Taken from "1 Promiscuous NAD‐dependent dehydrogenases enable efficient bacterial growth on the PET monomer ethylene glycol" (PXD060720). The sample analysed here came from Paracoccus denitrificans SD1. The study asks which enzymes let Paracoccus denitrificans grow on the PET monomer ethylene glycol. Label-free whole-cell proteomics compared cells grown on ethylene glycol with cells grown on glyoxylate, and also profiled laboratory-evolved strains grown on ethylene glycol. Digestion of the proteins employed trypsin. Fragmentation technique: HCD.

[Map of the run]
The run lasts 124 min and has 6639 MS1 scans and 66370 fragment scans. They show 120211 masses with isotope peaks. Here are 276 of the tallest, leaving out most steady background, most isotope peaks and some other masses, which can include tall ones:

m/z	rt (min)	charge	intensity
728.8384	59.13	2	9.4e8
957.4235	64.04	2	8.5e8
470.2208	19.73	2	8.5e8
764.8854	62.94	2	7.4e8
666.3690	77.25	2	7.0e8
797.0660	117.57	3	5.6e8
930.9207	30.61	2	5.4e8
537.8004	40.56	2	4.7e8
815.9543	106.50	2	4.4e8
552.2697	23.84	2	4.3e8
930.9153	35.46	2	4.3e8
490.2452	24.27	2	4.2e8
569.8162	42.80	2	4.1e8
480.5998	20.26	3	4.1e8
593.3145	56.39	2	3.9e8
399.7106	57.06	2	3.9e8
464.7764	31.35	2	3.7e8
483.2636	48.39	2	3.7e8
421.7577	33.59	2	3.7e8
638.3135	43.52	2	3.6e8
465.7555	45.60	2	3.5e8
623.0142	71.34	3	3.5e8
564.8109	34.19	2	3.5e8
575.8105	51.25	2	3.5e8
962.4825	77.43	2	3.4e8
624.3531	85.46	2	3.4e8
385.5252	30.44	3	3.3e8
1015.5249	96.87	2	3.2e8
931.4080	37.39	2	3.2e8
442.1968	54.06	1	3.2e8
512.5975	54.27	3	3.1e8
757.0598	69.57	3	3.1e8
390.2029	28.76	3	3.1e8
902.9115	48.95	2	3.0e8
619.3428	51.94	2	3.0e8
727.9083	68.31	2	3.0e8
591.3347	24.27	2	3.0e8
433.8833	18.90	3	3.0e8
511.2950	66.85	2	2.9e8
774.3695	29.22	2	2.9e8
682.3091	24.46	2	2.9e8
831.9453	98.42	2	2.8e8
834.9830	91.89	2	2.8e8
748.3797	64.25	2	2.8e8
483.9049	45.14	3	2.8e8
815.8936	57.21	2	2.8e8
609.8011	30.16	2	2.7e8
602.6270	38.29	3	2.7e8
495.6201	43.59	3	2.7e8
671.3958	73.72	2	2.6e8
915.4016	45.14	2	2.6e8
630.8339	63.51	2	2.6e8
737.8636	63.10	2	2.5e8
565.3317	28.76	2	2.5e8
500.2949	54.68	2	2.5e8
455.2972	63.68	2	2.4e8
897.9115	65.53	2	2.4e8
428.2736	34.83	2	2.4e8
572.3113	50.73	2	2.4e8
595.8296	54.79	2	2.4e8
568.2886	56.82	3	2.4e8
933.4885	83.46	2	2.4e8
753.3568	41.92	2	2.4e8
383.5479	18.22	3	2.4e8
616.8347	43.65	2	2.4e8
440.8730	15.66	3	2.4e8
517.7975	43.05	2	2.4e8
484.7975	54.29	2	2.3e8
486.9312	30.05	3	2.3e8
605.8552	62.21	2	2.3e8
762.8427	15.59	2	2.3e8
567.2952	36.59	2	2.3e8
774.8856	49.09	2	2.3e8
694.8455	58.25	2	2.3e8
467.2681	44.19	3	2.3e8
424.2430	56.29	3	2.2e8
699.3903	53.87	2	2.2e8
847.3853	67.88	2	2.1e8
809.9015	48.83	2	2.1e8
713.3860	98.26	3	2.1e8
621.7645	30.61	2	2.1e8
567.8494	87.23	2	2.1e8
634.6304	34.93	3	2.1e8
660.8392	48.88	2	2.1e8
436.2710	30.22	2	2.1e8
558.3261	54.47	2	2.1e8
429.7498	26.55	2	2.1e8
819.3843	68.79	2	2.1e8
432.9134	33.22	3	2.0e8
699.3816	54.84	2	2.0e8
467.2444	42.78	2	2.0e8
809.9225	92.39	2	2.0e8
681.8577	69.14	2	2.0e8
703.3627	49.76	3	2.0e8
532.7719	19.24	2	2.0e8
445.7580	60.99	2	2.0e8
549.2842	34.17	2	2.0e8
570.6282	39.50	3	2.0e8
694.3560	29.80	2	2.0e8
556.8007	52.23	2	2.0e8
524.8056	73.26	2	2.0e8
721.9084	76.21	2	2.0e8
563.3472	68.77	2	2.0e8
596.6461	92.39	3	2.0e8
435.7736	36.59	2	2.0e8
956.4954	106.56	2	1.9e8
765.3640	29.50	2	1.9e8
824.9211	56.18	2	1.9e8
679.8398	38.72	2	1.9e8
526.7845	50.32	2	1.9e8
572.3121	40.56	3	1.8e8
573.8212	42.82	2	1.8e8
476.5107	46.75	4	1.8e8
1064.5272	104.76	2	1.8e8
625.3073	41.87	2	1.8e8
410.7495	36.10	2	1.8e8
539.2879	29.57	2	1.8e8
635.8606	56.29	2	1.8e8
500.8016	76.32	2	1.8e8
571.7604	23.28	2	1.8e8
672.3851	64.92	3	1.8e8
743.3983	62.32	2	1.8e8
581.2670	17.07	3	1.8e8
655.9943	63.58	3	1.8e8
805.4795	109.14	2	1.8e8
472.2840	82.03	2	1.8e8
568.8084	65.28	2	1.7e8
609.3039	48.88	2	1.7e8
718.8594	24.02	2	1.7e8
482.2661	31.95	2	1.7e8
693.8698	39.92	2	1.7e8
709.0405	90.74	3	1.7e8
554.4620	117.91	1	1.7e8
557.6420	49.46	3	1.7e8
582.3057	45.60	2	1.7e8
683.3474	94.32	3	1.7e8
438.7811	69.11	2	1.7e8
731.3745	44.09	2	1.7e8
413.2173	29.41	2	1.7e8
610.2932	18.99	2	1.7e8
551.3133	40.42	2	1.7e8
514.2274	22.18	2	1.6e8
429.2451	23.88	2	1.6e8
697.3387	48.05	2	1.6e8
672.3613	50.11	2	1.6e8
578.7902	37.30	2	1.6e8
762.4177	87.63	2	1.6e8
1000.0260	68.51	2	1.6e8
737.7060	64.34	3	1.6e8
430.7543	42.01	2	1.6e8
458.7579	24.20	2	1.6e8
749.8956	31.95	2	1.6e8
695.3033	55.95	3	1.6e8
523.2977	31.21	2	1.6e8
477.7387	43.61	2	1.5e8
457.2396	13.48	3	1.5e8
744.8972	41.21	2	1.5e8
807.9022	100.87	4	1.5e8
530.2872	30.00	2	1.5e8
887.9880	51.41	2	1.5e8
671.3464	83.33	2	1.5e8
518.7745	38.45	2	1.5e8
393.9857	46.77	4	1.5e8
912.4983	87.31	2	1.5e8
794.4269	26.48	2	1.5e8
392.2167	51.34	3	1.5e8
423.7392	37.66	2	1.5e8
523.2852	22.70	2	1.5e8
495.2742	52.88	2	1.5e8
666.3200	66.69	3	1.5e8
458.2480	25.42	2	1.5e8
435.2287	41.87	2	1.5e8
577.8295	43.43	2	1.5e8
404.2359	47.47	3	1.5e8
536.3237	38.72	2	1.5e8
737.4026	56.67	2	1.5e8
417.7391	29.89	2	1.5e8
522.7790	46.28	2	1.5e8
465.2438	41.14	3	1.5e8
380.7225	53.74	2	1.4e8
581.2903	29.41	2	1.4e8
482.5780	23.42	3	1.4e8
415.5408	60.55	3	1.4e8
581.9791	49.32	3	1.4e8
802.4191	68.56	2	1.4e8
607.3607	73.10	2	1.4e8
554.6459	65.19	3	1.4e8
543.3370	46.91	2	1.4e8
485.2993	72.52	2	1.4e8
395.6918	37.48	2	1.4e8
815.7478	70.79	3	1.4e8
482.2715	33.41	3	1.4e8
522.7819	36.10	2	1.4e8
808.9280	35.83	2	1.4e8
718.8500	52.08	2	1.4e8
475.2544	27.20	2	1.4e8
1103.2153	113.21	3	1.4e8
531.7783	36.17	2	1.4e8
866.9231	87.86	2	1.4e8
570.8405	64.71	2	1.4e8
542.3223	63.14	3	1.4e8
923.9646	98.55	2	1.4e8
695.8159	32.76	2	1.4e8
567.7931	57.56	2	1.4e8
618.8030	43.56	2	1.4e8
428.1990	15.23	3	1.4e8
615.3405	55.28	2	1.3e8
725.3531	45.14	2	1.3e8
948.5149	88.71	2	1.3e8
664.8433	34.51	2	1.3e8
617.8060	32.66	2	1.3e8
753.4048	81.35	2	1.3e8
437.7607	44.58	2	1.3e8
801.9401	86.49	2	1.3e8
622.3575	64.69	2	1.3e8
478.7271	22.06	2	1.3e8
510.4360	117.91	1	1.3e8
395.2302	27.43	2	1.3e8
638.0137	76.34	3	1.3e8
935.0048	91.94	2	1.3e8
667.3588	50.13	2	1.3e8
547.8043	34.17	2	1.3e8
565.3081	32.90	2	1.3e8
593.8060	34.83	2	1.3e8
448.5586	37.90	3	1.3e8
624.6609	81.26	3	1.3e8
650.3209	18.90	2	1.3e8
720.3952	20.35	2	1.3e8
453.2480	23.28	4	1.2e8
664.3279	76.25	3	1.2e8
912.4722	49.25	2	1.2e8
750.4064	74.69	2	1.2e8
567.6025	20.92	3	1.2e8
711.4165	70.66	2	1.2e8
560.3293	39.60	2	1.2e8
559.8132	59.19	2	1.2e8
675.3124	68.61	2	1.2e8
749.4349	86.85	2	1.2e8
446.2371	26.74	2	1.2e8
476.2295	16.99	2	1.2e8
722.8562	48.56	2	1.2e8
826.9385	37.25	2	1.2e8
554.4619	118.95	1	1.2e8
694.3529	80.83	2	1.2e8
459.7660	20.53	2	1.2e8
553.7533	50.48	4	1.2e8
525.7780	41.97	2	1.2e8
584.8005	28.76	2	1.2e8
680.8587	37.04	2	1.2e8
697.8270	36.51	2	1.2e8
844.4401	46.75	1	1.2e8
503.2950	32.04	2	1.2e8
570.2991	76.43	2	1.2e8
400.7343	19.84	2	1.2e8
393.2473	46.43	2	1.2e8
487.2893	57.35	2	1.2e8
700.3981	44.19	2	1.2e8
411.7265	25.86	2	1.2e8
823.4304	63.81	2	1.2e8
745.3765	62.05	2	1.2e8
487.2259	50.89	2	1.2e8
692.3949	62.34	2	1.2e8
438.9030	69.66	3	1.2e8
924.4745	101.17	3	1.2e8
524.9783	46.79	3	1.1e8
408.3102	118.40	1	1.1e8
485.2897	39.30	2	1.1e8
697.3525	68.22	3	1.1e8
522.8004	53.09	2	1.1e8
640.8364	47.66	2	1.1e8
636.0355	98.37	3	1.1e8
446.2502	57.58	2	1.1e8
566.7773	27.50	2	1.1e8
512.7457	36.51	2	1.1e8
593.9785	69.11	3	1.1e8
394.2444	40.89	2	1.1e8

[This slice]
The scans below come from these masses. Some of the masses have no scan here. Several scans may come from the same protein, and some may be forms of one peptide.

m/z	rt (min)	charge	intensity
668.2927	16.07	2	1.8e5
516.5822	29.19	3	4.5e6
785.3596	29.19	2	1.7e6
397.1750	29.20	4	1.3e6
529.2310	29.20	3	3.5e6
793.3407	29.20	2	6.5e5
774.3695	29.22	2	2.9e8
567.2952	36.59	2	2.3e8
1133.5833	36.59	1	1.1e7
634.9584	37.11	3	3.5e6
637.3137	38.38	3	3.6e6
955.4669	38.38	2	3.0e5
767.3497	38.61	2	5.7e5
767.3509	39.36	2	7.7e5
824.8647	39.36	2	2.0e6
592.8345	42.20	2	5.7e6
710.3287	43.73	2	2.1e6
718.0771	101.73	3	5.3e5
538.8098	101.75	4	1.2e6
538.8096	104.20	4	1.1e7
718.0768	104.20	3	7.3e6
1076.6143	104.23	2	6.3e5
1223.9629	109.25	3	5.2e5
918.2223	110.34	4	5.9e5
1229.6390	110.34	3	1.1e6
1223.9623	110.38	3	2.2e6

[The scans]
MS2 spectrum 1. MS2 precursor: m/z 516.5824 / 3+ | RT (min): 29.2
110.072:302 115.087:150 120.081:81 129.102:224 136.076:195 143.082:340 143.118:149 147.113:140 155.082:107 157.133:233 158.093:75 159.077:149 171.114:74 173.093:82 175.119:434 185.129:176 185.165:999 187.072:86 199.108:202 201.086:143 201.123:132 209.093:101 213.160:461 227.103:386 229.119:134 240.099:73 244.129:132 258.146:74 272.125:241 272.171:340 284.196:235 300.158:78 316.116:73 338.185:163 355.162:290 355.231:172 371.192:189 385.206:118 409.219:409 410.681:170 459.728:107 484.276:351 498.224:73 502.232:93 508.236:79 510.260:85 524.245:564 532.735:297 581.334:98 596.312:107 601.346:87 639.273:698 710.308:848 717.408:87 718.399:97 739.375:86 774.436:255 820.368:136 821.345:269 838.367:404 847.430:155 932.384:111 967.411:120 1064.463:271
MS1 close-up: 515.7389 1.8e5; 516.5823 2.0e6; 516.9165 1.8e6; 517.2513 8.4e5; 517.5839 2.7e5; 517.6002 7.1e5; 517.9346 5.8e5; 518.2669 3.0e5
Fragment assignments:
175.12,y1
338.19,y2
409.22,y3
524.25,y4
639.27,y5
710.31,y6
838.37,y7
967.41,y8
1064.46,y9
532.74,y9²⁺
213.16,b2
284.20,b3
355.23,b4
484.28,b5
581.33,b6
158.09,y1-NH3
821.35,y7-NH3
410.68,y7-H2O²⁺
185.17,a2
115.09,AA-CO internal
143.08,AA internal
157.13,IA-CO internal
159.08,AD-CO internal
173.09,AE-CO internal
185.13,IA internal
187.07,AD internal
199.11,EP-CO internal
201.09,AE internal
209.09,EP-H2O internal
227.10,EP internal
272.13,AAE internal
355.16,PEQ internal
385.21,IAAE internal
136.08,imm Y
Proposed peptide: VIAAEPEQADDAYR
Match probability: 99%
Not ruled out: none

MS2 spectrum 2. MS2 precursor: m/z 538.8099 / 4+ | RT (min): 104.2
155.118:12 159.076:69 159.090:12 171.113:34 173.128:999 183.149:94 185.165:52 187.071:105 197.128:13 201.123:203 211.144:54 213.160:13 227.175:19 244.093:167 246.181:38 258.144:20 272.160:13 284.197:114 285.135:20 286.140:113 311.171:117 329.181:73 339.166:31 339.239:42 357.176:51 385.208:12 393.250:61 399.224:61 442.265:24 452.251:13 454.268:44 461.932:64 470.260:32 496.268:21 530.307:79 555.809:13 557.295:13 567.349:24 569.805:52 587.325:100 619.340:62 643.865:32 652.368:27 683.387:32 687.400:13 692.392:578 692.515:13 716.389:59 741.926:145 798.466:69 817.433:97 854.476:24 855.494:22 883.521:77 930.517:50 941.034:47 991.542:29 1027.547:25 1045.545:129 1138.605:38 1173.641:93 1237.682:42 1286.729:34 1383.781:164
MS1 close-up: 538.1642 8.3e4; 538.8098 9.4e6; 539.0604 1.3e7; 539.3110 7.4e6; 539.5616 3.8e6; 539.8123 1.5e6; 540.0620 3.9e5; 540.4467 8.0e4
Fragment assignments:
246.18,y2
393.25,y3
197.13,y3²⁺
530.31,y4
716.39,y5
817.43,y6
930.52,y7
1045.55,y8
1173.64,y9
587.33,y9²⁺
1286.73,y10
643.87,y10²⁺
1383.78,y11
692.39,y11²⁺
461.93,y11³⁺
741.93,y12²⁺
798.47,y13²⁺
883.52,y15²⁺
941.03,y16²⁺
201.12,b2
272.16,b3
557.30,b6
683.39,y11-H2O²⁺
652.37,b7-H2O
173.13,a2
159.08,AD-CO internal
171.11,VA internal
183.15,PL-CO internal
185.17,LV-CO internal
187.07,AD internal
211.14,PL internal
213.16,LV internal
227.18,LL internal
244.09,ADG internal
284.20,GLL internal
285.14,HF internal
286.14,VAD internal
339.24,PLK internal
357.18,ADGL internal
399.22,DGLL internal
454.27,PLKD internal
567.35,PLKDL internal
159.09,imm W
Proposed peptide: TVADGLLVPLKDLTWHFVK
Match probability: 99%
Not ruled out: none

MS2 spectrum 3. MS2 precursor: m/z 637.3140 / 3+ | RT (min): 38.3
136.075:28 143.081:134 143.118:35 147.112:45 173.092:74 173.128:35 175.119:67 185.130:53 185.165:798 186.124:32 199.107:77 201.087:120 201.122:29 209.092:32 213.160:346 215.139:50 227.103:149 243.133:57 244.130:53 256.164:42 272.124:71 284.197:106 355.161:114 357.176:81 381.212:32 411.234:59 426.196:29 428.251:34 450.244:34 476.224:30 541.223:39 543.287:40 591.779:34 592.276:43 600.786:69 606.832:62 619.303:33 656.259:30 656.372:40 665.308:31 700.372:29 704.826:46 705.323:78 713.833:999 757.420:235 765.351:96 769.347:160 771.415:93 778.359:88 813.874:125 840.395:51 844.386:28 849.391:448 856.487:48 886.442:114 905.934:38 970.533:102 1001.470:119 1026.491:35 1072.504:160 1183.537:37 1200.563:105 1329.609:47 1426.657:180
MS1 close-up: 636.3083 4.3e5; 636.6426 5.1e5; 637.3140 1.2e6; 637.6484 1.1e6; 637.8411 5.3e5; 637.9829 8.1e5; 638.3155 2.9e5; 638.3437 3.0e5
Against scan 1, this peptide measures about 362.19 Da heavier. Shared peaks include that scan's b2 and b3. Shifted by that mass: scan 1's y2 to 700.37 (y5 here), y3 to 771.42 (y6 here), y4 to 886.44 (y7 here), y5 to 1001.47 (y8 here), y6 to 1072.50 (y9 here).
Fragment assignments:
147.11,y1
381.21,y3
700.37,y5
771.42,y6
886.44,y7
1001.47,y8
1072.50,y9
1200.56,y10
600.79,y10²⁺
1329.61,y11
665.31,y11²⁺
1426.66,y12
713.83,y12²⁺
778.36,y13²⁺
813.87,y14²⁺
849.39,y15²⁺
905.93,y16²⁺
213.16,b2
284.20,b3
1183.54,y10-NH3
591.78,y10-H2O²⁺
592.28,y10-NH3²⁺
704.83,y12-H2O²⁺
705.32,y12-NH3²⁺
769.35,y13-H2O²⁺
185.17,a2
143.08,AA internal
173.09,AE-CO internal
185.13,IA internal
199.11,EP-CO internal
201.09,AE internal
209.09,EP-H2O internal
227.10,EP internal
256.16,IAA internal
272.12,AAE internal
355.16,PEQ internal
426.20,PEQA internal
541.22,PEQAD internal
136.08,imm Y
Proposed peptide: VIAAEPEQADDAYRSFK
Match probability: 99%
Not ruled out: none

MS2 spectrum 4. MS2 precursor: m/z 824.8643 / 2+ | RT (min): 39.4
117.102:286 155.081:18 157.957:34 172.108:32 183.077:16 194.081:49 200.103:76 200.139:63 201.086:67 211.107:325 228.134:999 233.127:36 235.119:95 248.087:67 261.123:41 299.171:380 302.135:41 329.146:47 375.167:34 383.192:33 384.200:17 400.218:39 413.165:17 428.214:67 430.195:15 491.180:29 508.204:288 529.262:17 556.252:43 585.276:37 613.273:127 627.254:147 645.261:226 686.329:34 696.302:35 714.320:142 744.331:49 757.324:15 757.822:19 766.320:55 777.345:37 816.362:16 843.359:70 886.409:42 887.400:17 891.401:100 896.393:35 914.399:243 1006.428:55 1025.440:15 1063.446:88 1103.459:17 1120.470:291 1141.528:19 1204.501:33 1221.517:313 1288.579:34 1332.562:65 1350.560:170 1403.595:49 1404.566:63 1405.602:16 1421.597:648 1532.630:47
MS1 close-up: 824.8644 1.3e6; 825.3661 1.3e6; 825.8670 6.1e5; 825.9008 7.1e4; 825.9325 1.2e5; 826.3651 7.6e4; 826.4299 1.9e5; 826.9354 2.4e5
Fragment assignments:
248.09,y2
508.20,y4
645.26,y5
744.33,y6
891.40,y7
1006.43,y8
1063.45,y9
1120.47,y10
1221.52,y11
1350.56,y12
1421.60,y13
228.13,b2
299.17,b3
428.21,b4
529.26,b5
1141.53,b11
491.18,y4-NH3
627.25,y5-H2O
1204.50,y11-NH3
1403.60,y13-H2O
1404.57,y13-NH3
1532.63,y14-NH3
766.32,y14-H2O²⁺
211.11,b2-NH3
200.14,a2
400.22,a4
172.11,QA-CO internal
183.08,AE-H2O internal
200.10,QA internal
201.09,AE internal
233.13,PY-CO internal
235.12,HP internal
261.12,PY internal
302.14,AET internal
329.15,QAE internal
375.17,PYN internal
384.20,FVH internal
430.20,QAET internal
Proposed peptide: VQAETGGDFVHPYND
Match probability: 99%
Not ruled out: none

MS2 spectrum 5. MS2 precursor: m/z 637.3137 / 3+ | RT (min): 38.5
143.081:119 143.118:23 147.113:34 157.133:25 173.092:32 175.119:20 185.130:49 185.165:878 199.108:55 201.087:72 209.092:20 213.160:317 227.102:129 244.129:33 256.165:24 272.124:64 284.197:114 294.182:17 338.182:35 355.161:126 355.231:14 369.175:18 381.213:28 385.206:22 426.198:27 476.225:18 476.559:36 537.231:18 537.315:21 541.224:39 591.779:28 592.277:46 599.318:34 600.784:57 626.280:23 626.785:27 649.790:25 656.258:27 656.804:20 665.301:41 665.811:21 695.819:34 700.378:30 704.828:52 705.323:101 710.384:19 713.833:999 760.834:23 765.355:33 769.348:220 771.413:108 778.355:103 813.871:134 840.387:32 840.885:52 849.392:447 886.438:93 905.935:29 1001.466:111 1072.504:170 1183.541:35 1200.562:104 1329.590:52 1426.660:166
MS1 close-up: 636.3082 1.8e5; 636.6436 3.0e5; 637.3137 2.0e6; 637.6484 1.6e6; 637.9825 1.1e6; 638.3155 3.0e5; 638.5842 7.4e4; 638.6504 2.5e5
The same precursor as scan 3 and at about the same time. Recurring here: scan 3's y10²⁺, y11²⁺, y12, y12²⁺, y13²⁺, y14²⁺, y15²⁺ and y16²⁺.
Fragment assignments:
147.11,y1
294.18,y2
381.21,y3
537.32,y4
700.38,y5
771.41,y6
886.44,y7
1001.47,y8
1072.50,y9
1200.56,y10
600.78,y10²⁺
665.30,y11²⁺
1426.66,y12
713.83,y12²⁺
778.36,y13²⁺
813.87,y14²⁺
849.39,y15²⁺
905.94,y16²⁺
213.16,b2
284.20,b3
355.23,b4
1183.54,y10-NH3
591.78,y10-H2O²⁺
592.28,y10-NH3²⁺
704.83,y12-H2O²⁺
705.32,y12-NH3²⁺
769.35,y13-H2O²⁺
840.39,y15-H2O²⁺
840.89,y15-NH3²⁺
185.17,a2
143.08,AA internal
157.13,IA-CO internal
173.09,AE-CO internal
185.13,IA internal
199.11,EP-CO internal
201.09,AE internal
209.09,EP-H2O internal
227.10,EP internal
256.17,IAA internal
272.12,AAE internal
355.16,PEQ internal
369.18,AAEP internal
385.21,IAAE internal
426.20,PEQA internal
541.22,PEQAD internal
Proposed peptide: VIAAEPEQADDAYRSFK
Match probability: 99%
Not ruled out: none

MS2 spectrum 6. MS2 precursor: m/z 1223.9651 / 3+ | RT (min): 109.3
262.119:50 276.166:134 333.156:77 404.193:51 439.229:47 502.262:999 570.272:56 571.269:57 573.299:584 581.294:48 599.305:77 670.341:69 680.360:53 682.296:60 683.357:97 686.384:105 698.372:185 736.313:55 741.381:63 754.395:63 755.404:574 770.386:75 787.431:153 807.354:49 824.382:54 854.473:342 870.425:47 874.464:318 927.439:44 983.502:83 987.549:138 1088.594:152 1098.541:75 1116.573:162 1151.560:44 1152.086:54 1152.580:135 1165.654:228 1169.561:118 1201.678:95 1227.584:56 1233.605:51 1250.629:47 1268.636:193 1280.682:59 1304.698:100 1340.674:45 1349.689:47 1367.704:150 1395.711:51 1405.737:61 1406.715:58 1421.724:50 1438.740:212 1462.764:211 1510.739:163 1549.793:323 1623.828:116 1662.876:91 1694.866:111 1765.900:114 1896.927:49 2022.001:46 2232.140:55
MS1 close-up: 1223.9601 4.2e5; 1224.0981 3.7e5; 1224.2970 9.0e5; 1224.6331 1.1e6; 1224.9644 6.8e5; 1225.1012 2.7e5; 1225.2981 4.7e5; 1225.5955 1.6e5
Fragment assignments:
276.17,y2
502.26,y4
573.30,y5
686.38,y6
787.43,y7
874.46,y8
987.55,y9
1088.59,y10
1201.68,y11
1304.70,y12
1405.74,y13
1462.76,y14
1549.79,y15
1662.88,y16
2022.00,y21
2232.14,y23
1116.57,y23²⁺
1152.09,y24²⁺
599.31,b5
698.37,b6
870.43,b8
983.50,b9
1098.54,b10
1169.56,b11
1268.64,b12
1367.70,b13
1438.74,b14
581.29,b5-H2O
680.36,b6-H2O
1151.56,b11-H2O
1250.63,b12-H2O
1349.69,b13-H2O
1421.72,b14-NH3
439.23,PIGGGG internal
1152.58,y24²⁺ iso1
Proposed peptide: ELVEQVDGLDAVVAPIGGGGMISGTCLTLSTLAPETR
Match probability: 90%
Not ruled out: none
Likely interfering peptide: NFAAFMAALDDDPTIVPSPLDAR [z=2] - b2 262.12, b3 333.16, b4 404.19, y7 755.40, y8 854.47, y11 1165.65, y12 1280.68, y13 1395.71, y14 1510.74, y15 1623.83, y16 1694.87, y17 1765.90, y18 1896.93

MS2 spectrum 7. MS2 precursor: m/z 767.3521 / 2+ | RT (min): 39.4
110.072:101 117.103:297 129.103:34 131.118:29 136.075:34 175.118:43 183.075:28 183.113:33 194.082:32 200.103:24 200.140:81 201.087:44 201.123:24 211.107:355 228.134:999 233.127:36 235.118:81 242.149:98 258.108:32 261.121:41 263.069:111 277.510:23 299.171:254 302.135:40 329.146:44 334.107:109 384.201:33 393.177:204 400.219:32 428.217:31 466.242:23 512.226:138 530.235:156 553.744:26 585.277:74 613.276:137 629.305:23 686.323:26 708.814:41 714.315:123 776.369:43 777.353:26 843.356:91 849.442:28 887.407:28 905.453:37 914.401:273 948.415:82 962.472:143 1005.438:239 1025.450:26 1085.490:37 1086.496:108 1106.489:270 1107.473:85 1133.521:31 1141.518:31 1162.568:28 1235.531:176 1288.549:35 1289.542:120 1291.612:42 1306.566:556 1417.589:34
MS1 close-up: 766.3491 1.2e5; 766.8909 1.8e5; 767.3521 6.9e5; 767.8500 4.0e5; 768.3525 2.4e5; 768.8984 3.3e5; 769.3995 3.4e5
Relative to scan 4, the neutral mass is about 115.02 Da lighter. The two peak together, so the shorter may have broken off the longer in the ion source. The peaks in common include that scan's b2, b3, b4 and b11. Shifted by that mass: scan 4's y4 to 393.18 (y3 here), y5 to 530.24 (y4 here), y6 to 629.31 (y5 here), y7 to 776.37 (y6 here), y9 to 948.42 (y8 here).
Fragment assignments:
393.18,y3
530.24,y4
629.31,y5
776.37,y6
948.42,y8
1005.44,y9
1106.49,y10
553.74,y10²⁺
1235.53,y11
1306.57,y12
228.13,b2
299.17,b3
428.22,b4
1141.52,b11
512.23,y4-H2O
1288.55,y12-H2O
1289.54,y12-NH3
1417.59,y13-NH3
708.81,y13-H2O²⁺
211.11,b2-NH3
200.14,a2
400.22,a4
183.08,AE-H2O internal
200.10,QA internal
201.09,AE internal
233.13,PY-CO internal
235.12,HP internal
261.12,PY internal
302.14,AET internal
329.15,QAE internal
384.20,FVH internal
110.07,imm H
136.08,imm Y
Proposed peptide: VQAETGGDFVHPYN
Match probability: 99%
Not ruled out: none

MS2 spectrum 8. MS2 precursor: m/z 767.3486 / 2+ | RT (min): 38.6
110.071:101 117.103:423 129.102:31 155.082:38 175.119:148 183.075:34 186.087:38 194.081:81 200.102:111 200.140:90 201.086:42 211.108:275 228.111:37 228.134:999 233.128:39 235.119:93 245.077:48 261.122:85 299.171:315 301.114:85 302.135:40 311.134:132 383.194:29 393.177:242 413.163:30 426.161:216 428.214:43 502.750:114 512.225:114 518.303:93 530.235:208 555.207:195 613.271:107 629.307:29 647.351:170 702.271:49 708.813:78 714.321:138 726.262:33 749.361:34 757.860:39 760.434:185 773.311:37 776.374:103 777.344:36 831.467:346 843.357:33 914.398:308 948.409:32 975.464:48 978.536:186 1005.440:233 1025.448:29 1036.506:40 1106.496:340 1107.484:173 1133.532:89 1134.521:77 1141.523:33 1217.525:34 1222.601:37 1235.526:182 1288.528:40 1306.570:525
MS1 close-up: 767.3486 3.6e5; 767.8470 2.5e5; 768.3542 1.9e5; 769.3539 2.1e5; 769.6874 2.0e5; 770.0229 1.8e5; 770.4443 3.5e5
Same precursor as scan 7. Recurring here: scan 7's y4, y5, y6, y8, y9, y10, y11 and y12.
Fragment assignments:
393.18,y3
530.24,y4
629.31,y5
776.37,y6
948.41,y8
1005.44,y9
1106.50,y10
1235.53,y11
1306.57,y12
228.13,b2
299.17,b3
428.21,b4
1141.52,b11
512.23,y4-H2O
1217.53,y11-H2O
708.81,y13-H2O²⁺
211.11,b2-NH3
200.14,a2
183.08,AE-H2O internal
200.10,QA internal
201.09,AE internal
233.13,PY-CO internal
235.12,HP internal
261.12,PY internal
302.14,AET internal
110.07,imm H
Proposed peptide: VQAETGGDFVHPYN
Match probability: 99%
Not ruled out: none

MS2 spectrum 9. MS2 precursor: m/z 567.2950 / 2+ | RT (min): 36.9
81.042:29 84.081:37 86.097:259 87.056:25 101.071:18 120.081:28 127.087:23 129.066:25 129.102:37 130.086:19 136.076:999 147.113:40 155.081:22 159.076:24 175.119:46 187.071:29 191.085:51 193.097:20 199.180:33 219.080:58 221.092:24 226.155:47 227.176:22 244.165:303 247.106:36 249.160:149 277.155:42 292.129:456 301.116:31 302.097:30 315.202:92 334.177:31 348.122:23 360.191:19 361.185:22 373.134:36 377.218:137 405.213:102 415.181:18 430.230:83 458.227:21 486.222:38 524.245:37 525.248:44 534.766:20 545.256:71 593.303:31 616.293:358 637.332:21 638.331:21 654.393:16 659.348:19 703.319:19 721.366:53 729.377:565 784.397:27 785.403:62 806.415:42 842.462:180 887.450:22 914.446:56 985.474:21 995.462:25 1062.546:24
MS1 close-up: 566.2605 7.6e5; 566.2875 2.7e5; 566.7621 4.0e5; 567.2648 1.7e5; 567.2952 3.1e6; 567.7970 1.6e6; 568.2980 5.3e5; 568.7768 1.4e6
Fragment assignments:
147.11,y1
244.17,y2
315.20,y3
430.23,y4
545.26,y5
616.29,y6
729.38,y7
842.46,y8
1062.55,y10
129.07,b2
292.13,b3
405.21,b4
129.10,y1-H2O
130.09,y1-NH3
226.16,y2-H2O
101.07,a2
377.22,a4
159.08,AD-CO internal
187.07,AD internal
193.10,GY-CO internal
199.18,II-CO internal
221.09,GY internal
227.18,II internal
249.16,YI-CO internal
277.16,YI internal
302.10,ADD internal
334.18,GYI internal
373.13,ADDA internal
415.18,IADD internal
84.08,imm K-NH3
86.10,imm L/I
136.08,imm Y
Proposed peptide: AGYIIADDAPK
Match probability: 99%
Not ruled out: none
Likely interfering peptide: M(+15.99)AEFIYGER [z=2] - y1 175.12, b2 219.08, b3 348.12, y3 361.19, y4 524.25, y5 637.33, y6 784.40

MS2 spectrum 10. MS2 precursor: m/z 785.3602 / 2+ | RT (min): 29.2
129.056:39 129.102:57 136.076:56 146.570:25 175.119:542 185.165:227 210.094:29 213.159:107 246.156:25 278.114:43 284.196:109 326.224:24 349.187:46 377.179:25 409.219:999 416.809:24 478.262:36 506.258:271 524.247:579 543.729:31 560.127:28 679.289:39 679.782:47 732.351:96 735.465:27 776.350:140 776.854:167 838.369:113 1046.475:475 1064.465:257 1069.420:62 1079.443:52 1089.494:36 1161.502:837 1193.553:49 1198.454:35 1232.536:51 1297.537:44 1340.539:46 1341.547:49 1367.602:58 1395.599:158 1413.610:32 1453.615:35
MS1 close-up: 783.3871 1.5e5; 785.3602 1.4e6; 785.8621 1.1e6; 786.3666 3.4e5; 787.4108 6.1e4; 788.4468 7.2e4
Against scan 1, the neutral mass is about 21.98 Da heavier. Shared peaks include scan 1's b2, b3, y1, y3, y4, y7 and y9. Moved by the same mass: scan 1's b5 to 506.26.
Fragment assignments:
175.12,y1
409.22,y3
524.25,y4
838.37,y7
1064.47,y9
679.29,y12²⁺
213.16,b2
284.20,b3
506.26,b5
732.35,b7
1046.48,b10
1161.50,b11
1232.54,b12
1395.60,b13
1198.45,y10-NH3
1340.54,y12-NH3
1453.62,y13-NH3
185.17,a2
478.26,a5
1367.60,a13
776.35,parent-H2O²⁺
776.85,parent-NH3²⁺
136.08,imm Y
1341.55,y12-NH3 iso1
Proposed peptide: VIAAEPEQADDAYR + a sodium ion in place of a proton (+21.982 Da) (site open)
Match probability: 90%
Not ruled out: none

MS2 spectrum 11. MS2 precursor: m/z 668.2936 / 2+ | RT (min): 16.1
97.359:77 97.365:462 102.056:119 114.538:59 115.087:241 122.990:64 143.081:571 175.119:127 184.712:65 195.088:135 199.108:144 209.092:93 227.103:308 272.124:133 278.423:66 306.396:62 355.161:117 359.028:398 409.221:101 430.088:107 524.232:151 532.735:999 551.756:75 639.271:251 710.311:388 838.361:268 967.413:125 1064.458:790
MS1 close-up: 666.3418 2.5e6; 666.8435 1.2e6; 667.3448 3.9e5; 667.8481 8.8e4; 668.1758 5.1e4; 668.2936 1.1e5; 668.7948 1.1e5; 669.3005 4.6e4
Against scan 1, this peptide measures about 212.15 Da lighter. Recurring here: scan 1's y1, y3, y5, y6, y7, y8, y9 and y9²⁺. Shifted by that mass: that scan's b4 to 143.08 (b2 here), b5 to 272.12 (b3 here).
Fragment assignments:
175.12,y1
409.22,y3
639.27,y5
710.31,y6
838.36,y7
967.41,y8
1064.46,y9
532.74,y9²⁺
143.08,b2
272.12,b3
115.09,a2
199.11,EP-CO internal
209.09,EP-H2O internal
227.10,EP internal
355.16,PEQ internal
102.06,imm E
Proposed peptide: AAEPEQADDAYR
Match probability: 99%
Not ruled out: none

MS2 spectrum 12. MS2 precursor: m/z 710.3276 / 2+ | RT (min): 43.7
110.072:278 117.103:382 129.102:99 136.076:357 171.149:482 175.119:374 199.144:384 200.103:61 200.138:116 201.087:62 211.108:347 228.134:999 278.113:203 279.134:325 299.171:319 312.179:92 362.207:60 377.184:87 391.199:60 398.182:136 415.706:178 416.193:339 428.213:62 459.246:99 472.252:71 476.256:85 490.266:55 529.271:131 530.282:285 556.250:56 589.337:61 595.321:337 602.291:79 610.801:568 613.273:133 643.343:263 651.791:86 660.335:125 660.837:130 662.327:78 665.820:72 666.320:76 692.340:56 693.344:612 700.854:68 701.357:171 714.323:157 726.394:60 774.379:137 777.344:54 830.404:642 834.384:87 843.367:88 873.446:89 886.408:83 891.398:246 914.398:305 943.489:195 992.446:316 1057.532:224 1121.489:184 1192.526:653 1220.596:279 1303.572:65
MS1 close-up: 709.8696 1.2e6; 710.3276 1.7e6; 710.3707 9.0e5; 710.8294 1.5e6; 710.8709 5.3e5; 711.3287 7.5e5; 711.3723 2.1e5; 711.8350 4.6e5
Compared with scan 8, the neutral mass is about 114.04 Da lighter. The peaks in common include scan 8's b2, b3 and b4. Moved by the same mass: scan 8's y3 to 279.13 (y2 here), y4 to 416.19 (y3 here), y6 to 662.33 (y5 here), y8 to 834.38 (y7 here), y9 to 891.40 (y8 here).
Fragment assignments:
279.13,y2
416.19,y3
662.33,y5
834.38,y7
891.40,y8
992.45,y9
1121.49,y10
1192.53,y11
228.13,b2
299.17,b3
428.21,b4
398.18,y3-H2O
651.79,y12-H2O²⁺
211.11,b2-NH3
200.14,a2
110.07,imm H
136.08,imm Y
Proposed peptide: VQAETGGDFVHPY
Match probability: 99%
Not ruled out: none

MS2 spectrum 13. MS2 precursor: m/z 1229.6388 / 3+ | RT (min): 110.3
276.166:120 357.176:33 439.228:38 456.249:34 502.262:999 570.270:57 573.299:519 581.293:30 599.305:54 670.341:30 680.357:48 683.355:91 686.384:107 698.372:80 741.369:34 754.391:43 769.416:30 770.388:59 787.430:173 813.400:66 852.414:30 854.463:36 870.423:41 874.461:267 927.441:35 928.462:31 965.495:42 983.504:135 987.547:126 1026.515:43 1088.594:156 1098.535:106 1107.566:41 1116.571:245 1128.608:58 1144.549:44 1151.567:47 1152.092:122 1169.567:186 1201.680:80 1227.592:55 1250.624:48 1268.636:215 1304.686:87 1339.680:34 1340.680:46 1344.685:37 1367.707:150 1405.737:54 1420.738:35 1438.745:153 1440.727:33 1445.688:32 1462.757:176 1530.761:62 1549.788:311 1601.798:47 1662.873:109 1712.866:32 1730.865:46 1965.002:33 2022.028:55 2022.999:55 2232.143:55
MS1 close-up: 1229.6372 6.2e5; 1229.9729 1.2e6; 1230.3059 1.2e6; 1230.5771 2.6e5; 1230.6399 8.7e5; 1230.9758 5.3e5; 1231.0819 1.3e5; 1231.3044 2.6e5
Fragment assignments:
276.17,y2
502.26,y4
573.30,y5
686.38,y6
787.43,y7
874.46,y8
987.55,y9
1088.59,y10
1201.68,y11
1304.69,y12
1405.74,y13
1462.76,y14
1549.79,y15
1662.87,y16
599.31,b5
698.37,b6
813.40,b7
870.42,b8
983.50,b9
1098.54,b10
1169.57,b11
1268.64,b12
1367.71,b13
1438.75,b14
769.42,y7-H2O
581.29,b5-H2O
680.36,b6-H2O
852.41,b8-H2O
965.50,b9-H2O
1151.57,b11-H2O
1250.62,b12-H2O
1420.74,b14-H2O
357.18,VEQ internal
439.23,PIGGGG internal
456.25,VEQV internal
Proposed peptide: ELVEQVDGLDAVVAPIGGGGM[+15.9949]ISGTCLTLSTLAPETR via the M+1 peak
Match probability: 70%
Not ruled out: ELVEQVDGLDAVVAP[+15.9949]IGGGGMISGTCLTLSTLAPETR via the M+1 peak (prob. 20%)

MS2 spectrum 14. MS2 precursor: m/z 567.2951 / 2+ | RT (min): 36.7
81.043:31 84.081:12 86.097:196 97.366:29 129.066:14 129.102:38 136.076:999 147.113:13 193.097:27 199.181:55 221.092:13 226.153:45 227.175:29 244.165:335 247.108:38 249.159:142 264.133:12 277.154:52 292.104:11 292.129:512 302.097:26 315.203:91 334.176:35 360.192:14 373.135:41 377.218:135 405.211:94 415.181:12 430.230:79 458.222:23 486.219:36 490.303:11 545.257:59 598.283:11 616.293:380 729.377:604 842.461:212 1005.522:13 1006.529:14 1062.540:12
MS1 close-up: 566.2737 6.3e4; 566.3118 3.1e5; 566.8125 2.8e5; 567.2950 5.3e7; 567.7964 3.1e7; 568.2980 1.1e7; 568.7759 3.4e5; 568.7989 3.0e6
The same precursor as scan 9 and at about the same time. Recurring here: scan 9's y2, y3, y4, y5, y6, y7, y8 and y10.
Fragment assignments:
147.11,y1
244.17,y2
315.20,y3
430.23,y4
545.26,y5
616.29,y6
729.38,y7
842.46,y8
1005.52,y9
1062.54,y10
129.07,b2
292.13,b3
405.21,b4
129.10,y1-H2O
226.15,y2-H2O
598.28,y6-H2O
264.13,a3
377.22,a4
193.10,GY-CO internal
199.18,II-CO internal
221.09,GY internal
227.18,II internal
249.16,YI-CO internal
277.15,YI internal
302.10,ADD internal
334.18,GYI internal
373.14,ADDA internal
415.18,IADD internal
84.08,imm K-NH3
86.10,imm L/I
136.08,imm Y
1006.53,y9 iso1
Proposed peptide: AGYIIADDAPK
Match probability: 99%
Not ruled out: none

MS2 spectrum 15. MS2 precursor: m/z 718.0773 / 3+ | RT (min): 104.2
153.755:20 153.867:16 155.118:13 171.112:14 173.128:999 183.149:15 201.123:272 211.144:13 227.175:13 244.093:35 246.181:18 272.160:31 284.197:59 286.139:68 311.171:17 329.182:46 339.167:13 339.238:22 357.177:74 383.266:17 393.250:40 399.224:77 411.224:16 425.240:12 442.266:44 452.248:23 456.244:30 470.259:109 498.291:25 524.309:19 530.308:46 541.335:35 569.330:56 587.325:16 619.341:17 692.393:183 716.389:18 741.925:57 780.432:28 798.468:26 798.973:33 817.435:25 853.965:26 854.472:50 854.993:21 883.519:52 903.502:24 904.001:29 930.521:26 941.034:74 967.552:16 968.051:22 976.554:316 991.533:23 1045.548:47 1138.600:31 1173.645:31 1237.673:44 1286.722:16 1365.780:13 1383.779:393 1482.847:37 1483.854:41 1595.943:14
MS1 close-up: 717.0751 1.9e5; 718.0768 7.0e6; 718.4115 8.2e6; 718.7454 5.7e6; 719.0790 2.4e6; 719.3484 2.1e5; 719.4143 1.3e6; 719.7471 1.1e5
Same neutral mass as scan 2, in a different charge state and at about the same time. The peaks in common include scan 2's y9²⁺, y10, y11, y11²⁺, y12²⁺, y13²⁺, y15²⁺ and y16²⁺.
Fragment assignments:
246.18,y2
393.25,y3
530.31,y4
716.39,y5
817.44,y6
930.52,y7
1045.55,y8
1173.65,y9
587.33,y9²⁺
1286.72,y10
1383.78,y11
692.39,y11²⁺
1482.85,y12
741.93,y12²⁺
1595.94,y13
798.47,y13²⁺
883.52,y15²⁺
941.03,y16²⁺
976.55,y17²⁺
201.12,b2
272.16,b3
1365.78,y11-H2O
967.55,y17-H2O²⁺
173.13,a2
171.11,VA internal
183.15,PL-CO internal
211.14,PL internal
227.18,LL internal
244.09,ADG internal
284.20,GLL internal
286.14,VAD internal
339.24,PLK internal
357.18,ADGL internal
383.27,GLLV internal
399.22,DGLL internal
798.97,y13²⁺ iso1
968.05,y17-H2O²⁺ iso1
1483.85,y12 iso1
Proposed peptide: TVADGLLVPLKDLTWHFVK
Match probability: 99%
Not ruled out: none

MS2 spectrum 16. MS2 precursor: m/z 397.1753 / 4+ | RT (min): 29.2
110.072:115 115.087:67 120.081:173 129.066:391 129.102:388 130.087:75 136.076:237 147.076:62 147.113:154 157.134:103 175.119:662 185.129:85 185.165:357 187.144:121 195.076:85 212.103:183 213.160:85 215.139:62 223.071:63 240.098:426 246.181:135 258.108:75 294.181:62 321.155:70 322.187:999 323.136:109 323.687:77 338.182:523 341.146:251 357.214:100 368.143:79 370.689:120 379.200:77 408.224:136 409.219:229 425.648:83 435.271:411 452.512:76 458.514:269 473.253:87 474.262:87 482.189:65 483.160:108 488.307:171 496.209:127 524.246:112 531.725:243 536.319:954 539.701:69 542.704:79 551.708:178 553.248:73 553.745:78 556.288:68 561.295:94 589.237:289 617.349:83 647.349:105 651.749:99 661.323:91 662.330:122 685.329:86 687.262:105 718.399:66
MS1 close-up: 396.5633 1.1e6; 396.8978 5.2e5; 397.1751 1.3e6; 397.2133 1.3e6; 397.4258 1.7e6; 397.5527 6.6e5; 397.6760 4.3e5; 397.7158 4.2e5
Relative to scan 1, this peptide measures about 37.95 Da heavier. The peaks in common include scan 1's b2, y1, y2, y3 and y4. Shifted by that mass, divided by the ion's charge: that scan's y9²⁺ to 551.71.
Fragment assignments:
175.12,y1
338.18,y2
409.22,y3
524.25,y4
551.71,y9²⁺
651.75,y11²⁺
687.26,y12²⁺
213.16,b2
321.16,y2-NH3
542.70,y9-H2O²⁺
185.17,a2
136.08,imm Y
Proposed peptide: VIAAEPEQADDAYR with a calcium ion in place of two protons (+37.947 Da) (unlocalised)
Match probability: 90%
Not ruled out: none

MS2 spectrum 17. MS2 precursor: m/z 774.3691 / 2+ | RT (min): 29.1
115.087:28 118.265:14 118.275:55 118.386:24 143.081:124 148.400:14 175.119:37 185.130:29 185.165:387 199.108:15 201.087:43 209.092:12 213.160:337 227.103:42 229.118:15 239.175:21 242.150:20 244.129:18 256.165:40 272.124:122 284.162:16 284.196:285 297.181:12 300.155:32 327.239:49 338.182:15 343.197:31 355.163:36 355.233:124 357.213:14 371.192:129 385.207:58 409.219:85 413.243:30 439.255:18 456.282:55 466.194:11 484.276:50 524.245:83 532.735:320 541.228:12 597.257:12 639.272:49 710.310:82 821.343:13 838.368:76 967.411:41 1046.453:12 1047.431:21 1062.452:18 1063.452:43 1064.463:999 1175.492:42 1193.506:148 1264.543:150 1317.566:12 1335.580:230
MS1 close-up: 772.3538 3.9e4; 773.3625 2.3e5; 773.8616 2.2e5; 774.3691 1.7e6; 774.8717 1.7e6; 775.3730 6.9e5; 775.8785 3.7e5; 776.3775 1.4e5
Same neutral mass as scan 1, at another charge and at about the same time. Recurring here: that scan's y3, y4, y5, y6, y7, y8, y9 and y9²⁺.
Fragment assignments:
175.12,y1
338.18,y2
409.22,y3
524.25,y4
639.27,y5
710.31,y6
838.37,y7
967.41,y8
1064.46,y9
532.74,y9²⁺
1193.51,y10
597.26,y10²⁺
1264.54,y11
1335.58,y12
213.16,b2
284.20,b3
355.23,b4
484.28,b5
821.34,y7-NH3
1046.45,y9-H2O
1047.43,y9-NH3
1175.49,y10-H2O
1317.57,y12-H2O
185.17,a2
327.24,a4
456.28,a5
115.09,AA-CO internal
143.08,AA internal
185.13,IA internal
199.11,EP-CO internal
201.09,AE internal
209.09,EP-H2O internal
227.10,EP internal
256.17,IAA internal
272.12,AAE internal
355.16,PEQ internal
385.21,IAAE internal
541.23,PEQAD internal
Proposed peptide: VIAAEPEQADDAYR
Match probability: 99%
Not ruled out: none

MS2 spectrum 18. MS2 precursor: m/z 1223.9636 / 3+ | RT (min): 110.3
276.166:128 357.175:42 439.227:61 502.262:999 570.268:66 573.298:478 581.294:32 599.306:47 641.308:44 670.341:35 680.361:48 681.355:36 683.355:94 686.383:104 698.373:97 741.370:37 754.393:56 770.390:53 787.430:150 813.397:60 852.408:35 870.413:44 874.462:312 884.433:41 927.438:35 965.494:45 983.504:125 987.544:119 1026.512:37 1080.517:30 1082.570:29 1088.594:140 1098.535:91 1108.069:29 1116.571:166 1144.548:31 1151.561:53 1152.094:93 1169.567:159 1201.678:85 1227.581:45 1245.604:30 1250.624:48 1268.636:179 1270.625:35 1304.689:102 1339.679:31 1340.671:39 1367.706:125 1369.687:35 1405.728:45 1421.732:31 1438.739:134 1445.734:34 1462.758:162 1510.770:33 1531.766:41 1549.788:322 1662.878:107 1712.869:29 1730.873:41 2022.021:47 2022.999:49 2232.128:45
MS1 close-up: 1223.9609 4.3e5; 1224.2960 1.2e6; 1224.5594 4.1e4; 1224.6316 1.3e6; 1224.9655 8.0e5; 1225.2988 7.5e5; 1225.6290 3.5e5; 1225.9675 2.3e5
The same precursor as scan 6. Recurring here: that scan's y12, y13, y14, y15, y16, y23, y23²⁺ and y24²⁺.
Fragment assignments:
276.17,y2
502.26,y4
573.30,y5
686.38,y6
787.43,y7
874.46,y8
987.54,y9
1088.59,y10
1201.68,y11
1304.69,y12
1405.73,y13
1462.76,y14
1549.79,y15
1662.88,y16
2232.13,y23
1116.57,y23²⁺
1152.09,y24²⁺
599.31,b5
698.37,b6
813.40,b7
870.41,b8
983.50,b9
1098.54,b10
1169.57,b11
1268.64,b12
1367.71,b13
1438.74,b14
1445.73,y14-NH3
1531.77,y15-H2O
581.29,b5-H2O
680.36,b6-H2O
852.41,b8-H2O
965.49,b9-H2O
1080.52,b10-H2O
1151.56,b11-H2O
1250.62,b12-H2O
357.18,VEQ internal
439.23,PIGGGG internal
Proposed peptide: ELVEQVDGLDAVVAPIGGGGMISGTCLTLSTLAPETR
Match probability: 90%
Not ruled out: none

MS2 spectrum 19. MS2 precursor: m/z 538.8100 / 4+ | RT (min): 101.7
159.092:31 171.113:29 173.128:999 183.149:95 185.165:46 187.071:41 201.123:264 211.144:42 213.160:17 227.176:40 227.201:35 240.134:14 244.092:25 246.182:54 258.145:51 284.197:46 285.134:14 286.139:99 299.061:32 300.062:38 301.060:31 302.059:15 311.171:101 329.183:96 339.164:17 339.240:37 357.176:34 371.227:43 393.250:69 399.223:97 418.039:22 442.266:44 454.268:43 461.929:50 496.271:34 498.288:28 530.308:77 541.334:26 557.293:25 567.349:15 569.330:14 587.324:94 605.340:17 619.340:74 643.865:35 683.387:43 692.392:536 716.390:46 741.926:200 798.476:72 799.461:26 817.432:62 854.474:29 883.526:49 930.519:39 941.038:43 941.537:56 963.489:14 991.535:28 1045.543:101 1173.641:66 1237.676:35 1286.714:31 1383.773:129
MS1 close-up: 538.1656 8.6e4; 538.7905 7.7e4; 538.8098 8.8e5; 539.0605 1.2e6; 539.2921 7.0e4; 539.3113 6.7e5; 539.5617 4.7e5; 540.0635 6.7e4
The same precursor as scan 2, but 2 min earlier. The peaks in common include scan 2's y10²⁺, y11, y11²⁺, y11³⁺, y12²⁺, y13²⁺, y15²⁺ and y16²⁺.
Fragment assignments:
246.18,y2
393.25,y3
530.31,y4
716.39,y5
817.43,y6
930.52,y7
1045.54,y8
1173.64,y9
587.32,y9²⁺
1286.71,y10
643.87,y10²⁺
1383.77,y11
692.39,y11²⁺
461.93,y11³⁺
741.93,y12²⁺
798.48,y13²⁺
883.53,y15²⁺
941.04,y16²⁺
201.12,b2
557.29,b6
683.39,y11-H2O²⁺
173.13,a2
171.11,VA internal
183.15,PL-CO internal
185.17,LV-CO internal
187.07,AD internal
211.14,PL internal
213.16,LV internal
227.18,LL internal
244.09,ADG internal
284.20,GLL internal
285.13,HF internal
286.14,VAD internal
339.24,PLK internal
357.18,ADGL internal
399.22,DGLL internal
454.27,PLKD internal
567.35,PLKDL internal
159.09,imm W
941.54,y16²⁺ iso1
Proposed peptide: TVADGLLVPLKDLTWHFVK
Match probability: 99%
Not ruled out: none

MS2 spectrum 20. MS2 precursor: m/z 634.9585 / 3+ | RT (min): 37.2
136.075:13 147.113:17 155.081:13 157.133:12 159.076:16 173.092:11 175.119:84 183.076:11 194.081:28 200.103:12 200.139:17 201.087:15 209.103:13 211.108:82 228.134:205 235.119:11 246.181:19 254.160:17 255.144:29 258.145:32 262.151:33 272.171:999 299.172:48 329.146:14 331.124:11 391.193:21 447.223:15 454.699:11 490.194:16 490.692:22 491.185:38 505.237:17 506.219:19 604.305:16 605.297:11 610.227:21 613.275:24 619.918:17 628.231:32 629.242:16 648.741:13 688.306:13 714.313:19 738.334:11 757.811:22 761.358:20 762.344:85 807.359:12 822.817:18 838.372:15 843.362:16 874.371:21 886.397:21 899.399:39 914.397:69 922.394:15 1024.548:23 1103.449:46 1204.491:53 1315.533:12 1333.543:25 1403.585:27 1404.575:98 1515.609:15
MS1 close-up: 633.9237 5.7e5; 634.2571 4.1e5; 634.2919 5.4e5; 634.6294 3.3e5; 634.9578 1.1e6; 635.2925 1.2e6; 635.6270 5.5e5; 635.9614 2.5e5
Relative to scan 4, this peptide measures about 254.14 Da heavier. The peaks in common include scan 4's b2 and b3. Shifted by that mass: scan 4's y4 to 762.34 (y6 here), y5 to 899.40 (y7 here).
Fragment assignments:
175.12,y1
272.17,y2
762.34,y6
899.40,y7
738.33,y13²⁺
838.37,y15²⁺
228.13,b2
299.17,b3
254.16,y2-H2O
255.14,y2-NH3
211.11,b2-NH3
200.14,a2
159.08,TG internal
173.09,AE-CO internal
183.08,AE-H2O internal
200.10,QA internal
201.09,AE internal
235.12,HP internal
329.15,QAE internal
331.12,TGGD internal
136.08,imm Y
Proposed peptide: VQAETGGDFVHPYN(+0.98)DPR
Match probability: 80%
Not ruled out: another sequence or form (prob. 20%)

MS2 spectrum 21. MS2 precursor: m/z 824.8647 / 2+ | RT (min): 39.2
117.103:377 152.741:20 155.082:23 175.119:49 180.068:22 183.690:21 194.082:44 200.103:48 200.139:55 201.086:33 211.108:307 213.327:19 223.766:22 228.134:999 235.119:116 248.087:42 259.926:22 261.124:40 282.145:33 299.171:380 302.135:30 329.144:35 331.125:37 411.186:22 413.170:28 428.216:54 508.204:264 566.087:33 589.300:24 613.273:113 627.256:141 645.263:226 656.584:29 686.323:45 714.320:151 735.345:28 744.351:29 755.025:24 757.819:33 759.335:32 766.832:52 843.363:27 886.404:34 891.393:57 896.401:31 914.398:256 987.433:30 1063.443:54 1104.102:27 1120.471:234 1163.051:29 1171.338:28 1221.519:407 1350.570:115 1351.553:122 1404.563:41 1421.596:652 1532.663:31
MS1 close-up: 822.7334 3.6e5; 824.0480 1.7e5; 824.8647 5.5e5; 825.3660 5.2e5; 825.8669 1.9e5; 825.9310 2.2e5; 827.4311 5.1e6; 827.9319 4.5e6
Same precursor as scan 4 and at about the same time. Recurring here: scan 4's y4, y5, y7, y9, y10, y11, y12 and y13.
Fragment assignments:
248.09,y2
508.20,y4
645.26,y5
891.39,y7
1063.44,y9
1120.47,y10
1221.52,y11
1350.57,y12
1421.60,y13
228.13,b2
299.17,b3
428.22,b4
627.26,y5-H2O
1404.56,y13-NH3
211.11,b2-NH3
282.15,b3-NH3
411.19,b4-NH3
987.43,b10-NH3
200.14,a2
200.10,QA internal
201.09,AE internal
235.12,HP internal
261.12,PY internal
302.14,AET internal
329.14,QAE internal
331.13,TGGD internal
Proposed peptide: VQAETGGDFVHPYND
Match probability: 99%
Not ruled out: none

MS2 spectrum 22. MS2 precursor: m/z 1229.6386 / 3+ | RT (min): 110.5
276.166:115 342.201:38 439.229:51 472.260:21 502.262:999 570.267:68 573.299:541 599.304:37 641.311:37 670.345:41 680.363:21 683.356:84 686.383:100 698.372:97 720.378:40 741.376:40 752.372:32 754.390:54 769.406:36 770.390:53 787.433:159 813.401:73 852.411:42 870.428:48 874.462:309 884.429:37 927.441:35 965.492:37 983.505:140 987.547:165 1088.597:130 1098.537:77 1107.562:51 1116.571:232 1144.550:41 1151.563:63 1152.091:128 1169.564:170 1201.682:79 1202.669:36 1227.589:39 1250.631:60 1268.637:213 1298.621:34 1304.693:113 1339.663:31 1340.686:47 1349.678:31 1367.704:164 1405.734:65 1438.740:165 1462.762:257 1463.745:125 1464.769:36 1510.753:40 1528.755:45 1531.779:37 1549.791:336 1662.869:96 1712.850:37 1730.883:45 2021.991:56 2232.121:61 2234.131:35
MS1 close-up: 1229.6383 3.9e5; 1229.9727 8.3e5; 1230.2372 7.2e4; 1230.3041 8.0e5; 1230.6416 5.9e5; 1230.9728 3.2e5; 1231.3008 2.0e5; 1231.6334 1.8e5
Fragment assignments:
276.17,y2
502.26,y4
573.30,y5
686.38,y6
787.43,y7
874.46,y8
987.55,y9
1088.60,y10
1201.68,y11
1304.69,y12
1405.73,y13
1462.76,y14
1549.79,y15
1662.87,y16
342.20,b3
599.30,b5
698.37,b6
813.40,b7
870.43,b8
983.51,b9
1098.54,b10
1169.56,b11
1268.64,b12
1367.70,b13
1438.74,b14
1531.78,y15-H2O
680.36,b6-H2O
852.41,b8-H2O
965.49,b9-H2O
1151.56,b11-H2O
1250.63,b12-H2O
439.23,PIGGGG internal
Proposed peptide: ELVEQVDGLDAVVAPIGGGGM[+15.9949]ISGTCLTLSTLAPETR via the M+1 peak
Match probability: 55%
Not ruled out: ELVEQVDGLDAVVAP[+15.9949]IGGGGMISGTCLTLSTLAPETR via the M+1 peak (prob. 35%)

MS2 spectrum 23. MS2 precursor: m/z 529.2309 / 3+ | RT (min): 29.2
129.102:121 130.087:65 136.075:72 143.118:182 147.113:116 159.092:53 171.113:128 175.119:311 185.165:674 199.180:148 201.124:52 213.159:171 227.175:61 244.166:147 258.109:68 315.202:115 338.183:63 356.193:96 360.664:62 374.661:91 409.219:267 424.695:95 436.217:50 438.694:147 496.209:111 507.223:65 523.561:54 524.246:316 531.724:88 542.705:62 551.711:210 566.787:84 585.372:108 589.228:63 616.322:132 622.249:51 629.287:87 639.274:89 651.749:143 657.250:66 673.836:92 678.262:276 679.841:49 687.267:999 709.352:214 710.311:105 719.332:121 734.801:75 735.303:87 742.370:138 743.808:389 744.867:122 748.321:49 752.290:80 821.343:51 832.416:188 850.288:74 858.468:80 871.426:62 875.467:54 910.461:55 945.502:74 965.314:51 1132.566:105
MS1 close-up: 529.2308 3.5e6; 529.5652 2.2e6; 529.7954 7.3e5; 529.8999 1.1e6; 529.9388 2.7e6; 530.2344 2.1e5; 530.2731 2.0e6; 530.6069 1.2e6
Same neutral mass as scan 16, in a different charge state and at about the same time. Shared peaks include scan 16's b2, y1, y2, y3, y4, y9²⁺, y11²⁺ and y12²⁺.
Fragment assignments:
175.12,y1
338.18,y2
409.22,y3
524.25,y4
639.27,y5
710.31,y6
551.71,y9²⁺
651.75,y11²⁺
687.27,y12²⁺
743.81,y13²⁺
496.21,y13³⁺
213.16,b2
748.32,b7
507.22,y4-NH3
622.25,y5-NH3
821.34,y7-NH3
542.71,y9-H2O²⁺
678.26,y12-H2O²⁺
734.80,y13-H2O²⁺
735.30,y13-NH3²⁺
185.17,a2
523.56,parent-NH3³⁺
136.08,imm Y
Proposed peptide: VIAAEPEQADDAYR and a calcium ion in place of two protons (+37.947 Da), position not fixed by the fragments
Match probability: 90%
Not ruled out: none

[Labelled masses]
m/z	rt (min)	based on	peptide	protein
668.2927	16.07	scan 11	AAEPEQADDAYR	bhcB
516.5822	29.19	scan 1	VIAAEPEQADDAYR	bhcB
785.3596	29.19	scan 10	VIAAEPEQADDAYR with a sodium ion in place of a proton (+21.982 Da); the site is not settled	bhcB
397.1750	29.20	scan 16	VIAAEPEQADDAYR with a calcium ion in place of two protons (+37.947 Da) (unlocalised)	bhcB
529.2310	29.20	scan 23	VIAAEPEQADDAYR and a calcium ion in place of two protons (+37.947 Da), position not fixed by the fragments	bhcB
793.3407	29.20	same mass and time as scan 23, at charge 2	VIAAEPEQADDAYR and a calcium ion in place of two protons (+37.947 Da), position not fixed by the fragments	bhcB
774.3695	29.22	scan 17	VIAAEPEQADDAYR	bhcB
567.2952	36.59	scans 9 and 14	AGYIIADDAPK	bhcB
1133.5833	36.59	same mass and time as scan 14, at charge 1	AGYIIADDAPK	bhcB
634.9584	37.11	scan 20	VQAETGGDFVHPYN(+0.98)DPR (uncertain)	bhcB, if the peptide is right
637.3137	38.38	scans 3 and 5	VIAAEPEQADDAYRSFK	bhcB
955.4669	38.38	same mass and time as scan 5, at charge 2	VIAAEPEQADDAYRSFK	bhcB
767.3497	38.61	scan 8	VQAETGGDFVHPYN	bhcB
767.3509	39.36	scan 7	VQAETGGDFVHPYN	bhcB
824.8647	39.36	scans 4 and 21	VQAETGGDFVHPYND	bhcB
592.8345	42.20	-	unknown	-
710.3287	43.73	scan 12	VQAETGGDFVHPY	bhcB
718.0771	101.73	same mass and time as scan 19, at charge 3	TVADGLLVPLKDLTWHFVK	bhcB
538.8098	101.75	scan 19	TVADGLLVPLKDLTWHFVK	bhcB
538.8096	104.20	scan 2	TVADGLLVPLKDLTWHFVK	bhcB
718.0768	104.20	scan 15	TVADGLLVPLKDLTWHFVK	bhcB
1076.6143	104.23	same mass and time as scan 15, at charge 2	TVADGLLVPLKDLTWHFVK	bhcB
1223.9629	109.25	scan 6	ELVEQVDGLDAVVAPIGGGGMISGTCLTLSTLAPETR	bhcB
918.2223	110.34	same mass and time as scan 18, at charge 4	ELVEQVDGLDAVVAPIGGGGMISGTCLTLSTLAPETR	bhcB
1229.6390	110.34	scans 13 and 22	ELVEQVDGLDAVVAPIGGGGM[+15.9949]ISGTCLTLSTLAPETR via the M+1 peak (site uncertain)	bhcB
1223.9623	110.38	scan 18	ELVEQVDGLDAVVAPIGGGGMISGTCLTLSTLAPETR	bhcB

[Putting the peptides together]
- Scans 1, 2, 3, 4, 5, 6, 7, 8, 9, 10, 11, 12, 13, 14, 15, 16, 17, 18, 19, 21, 22 and 23: 9 peptides of beta-hydroxyaspartate dehydratase (bhcB, A1B8Z2). These scans cover residues 136-150 and 163-246 of its 315 residues. Scan 20 may belong here too.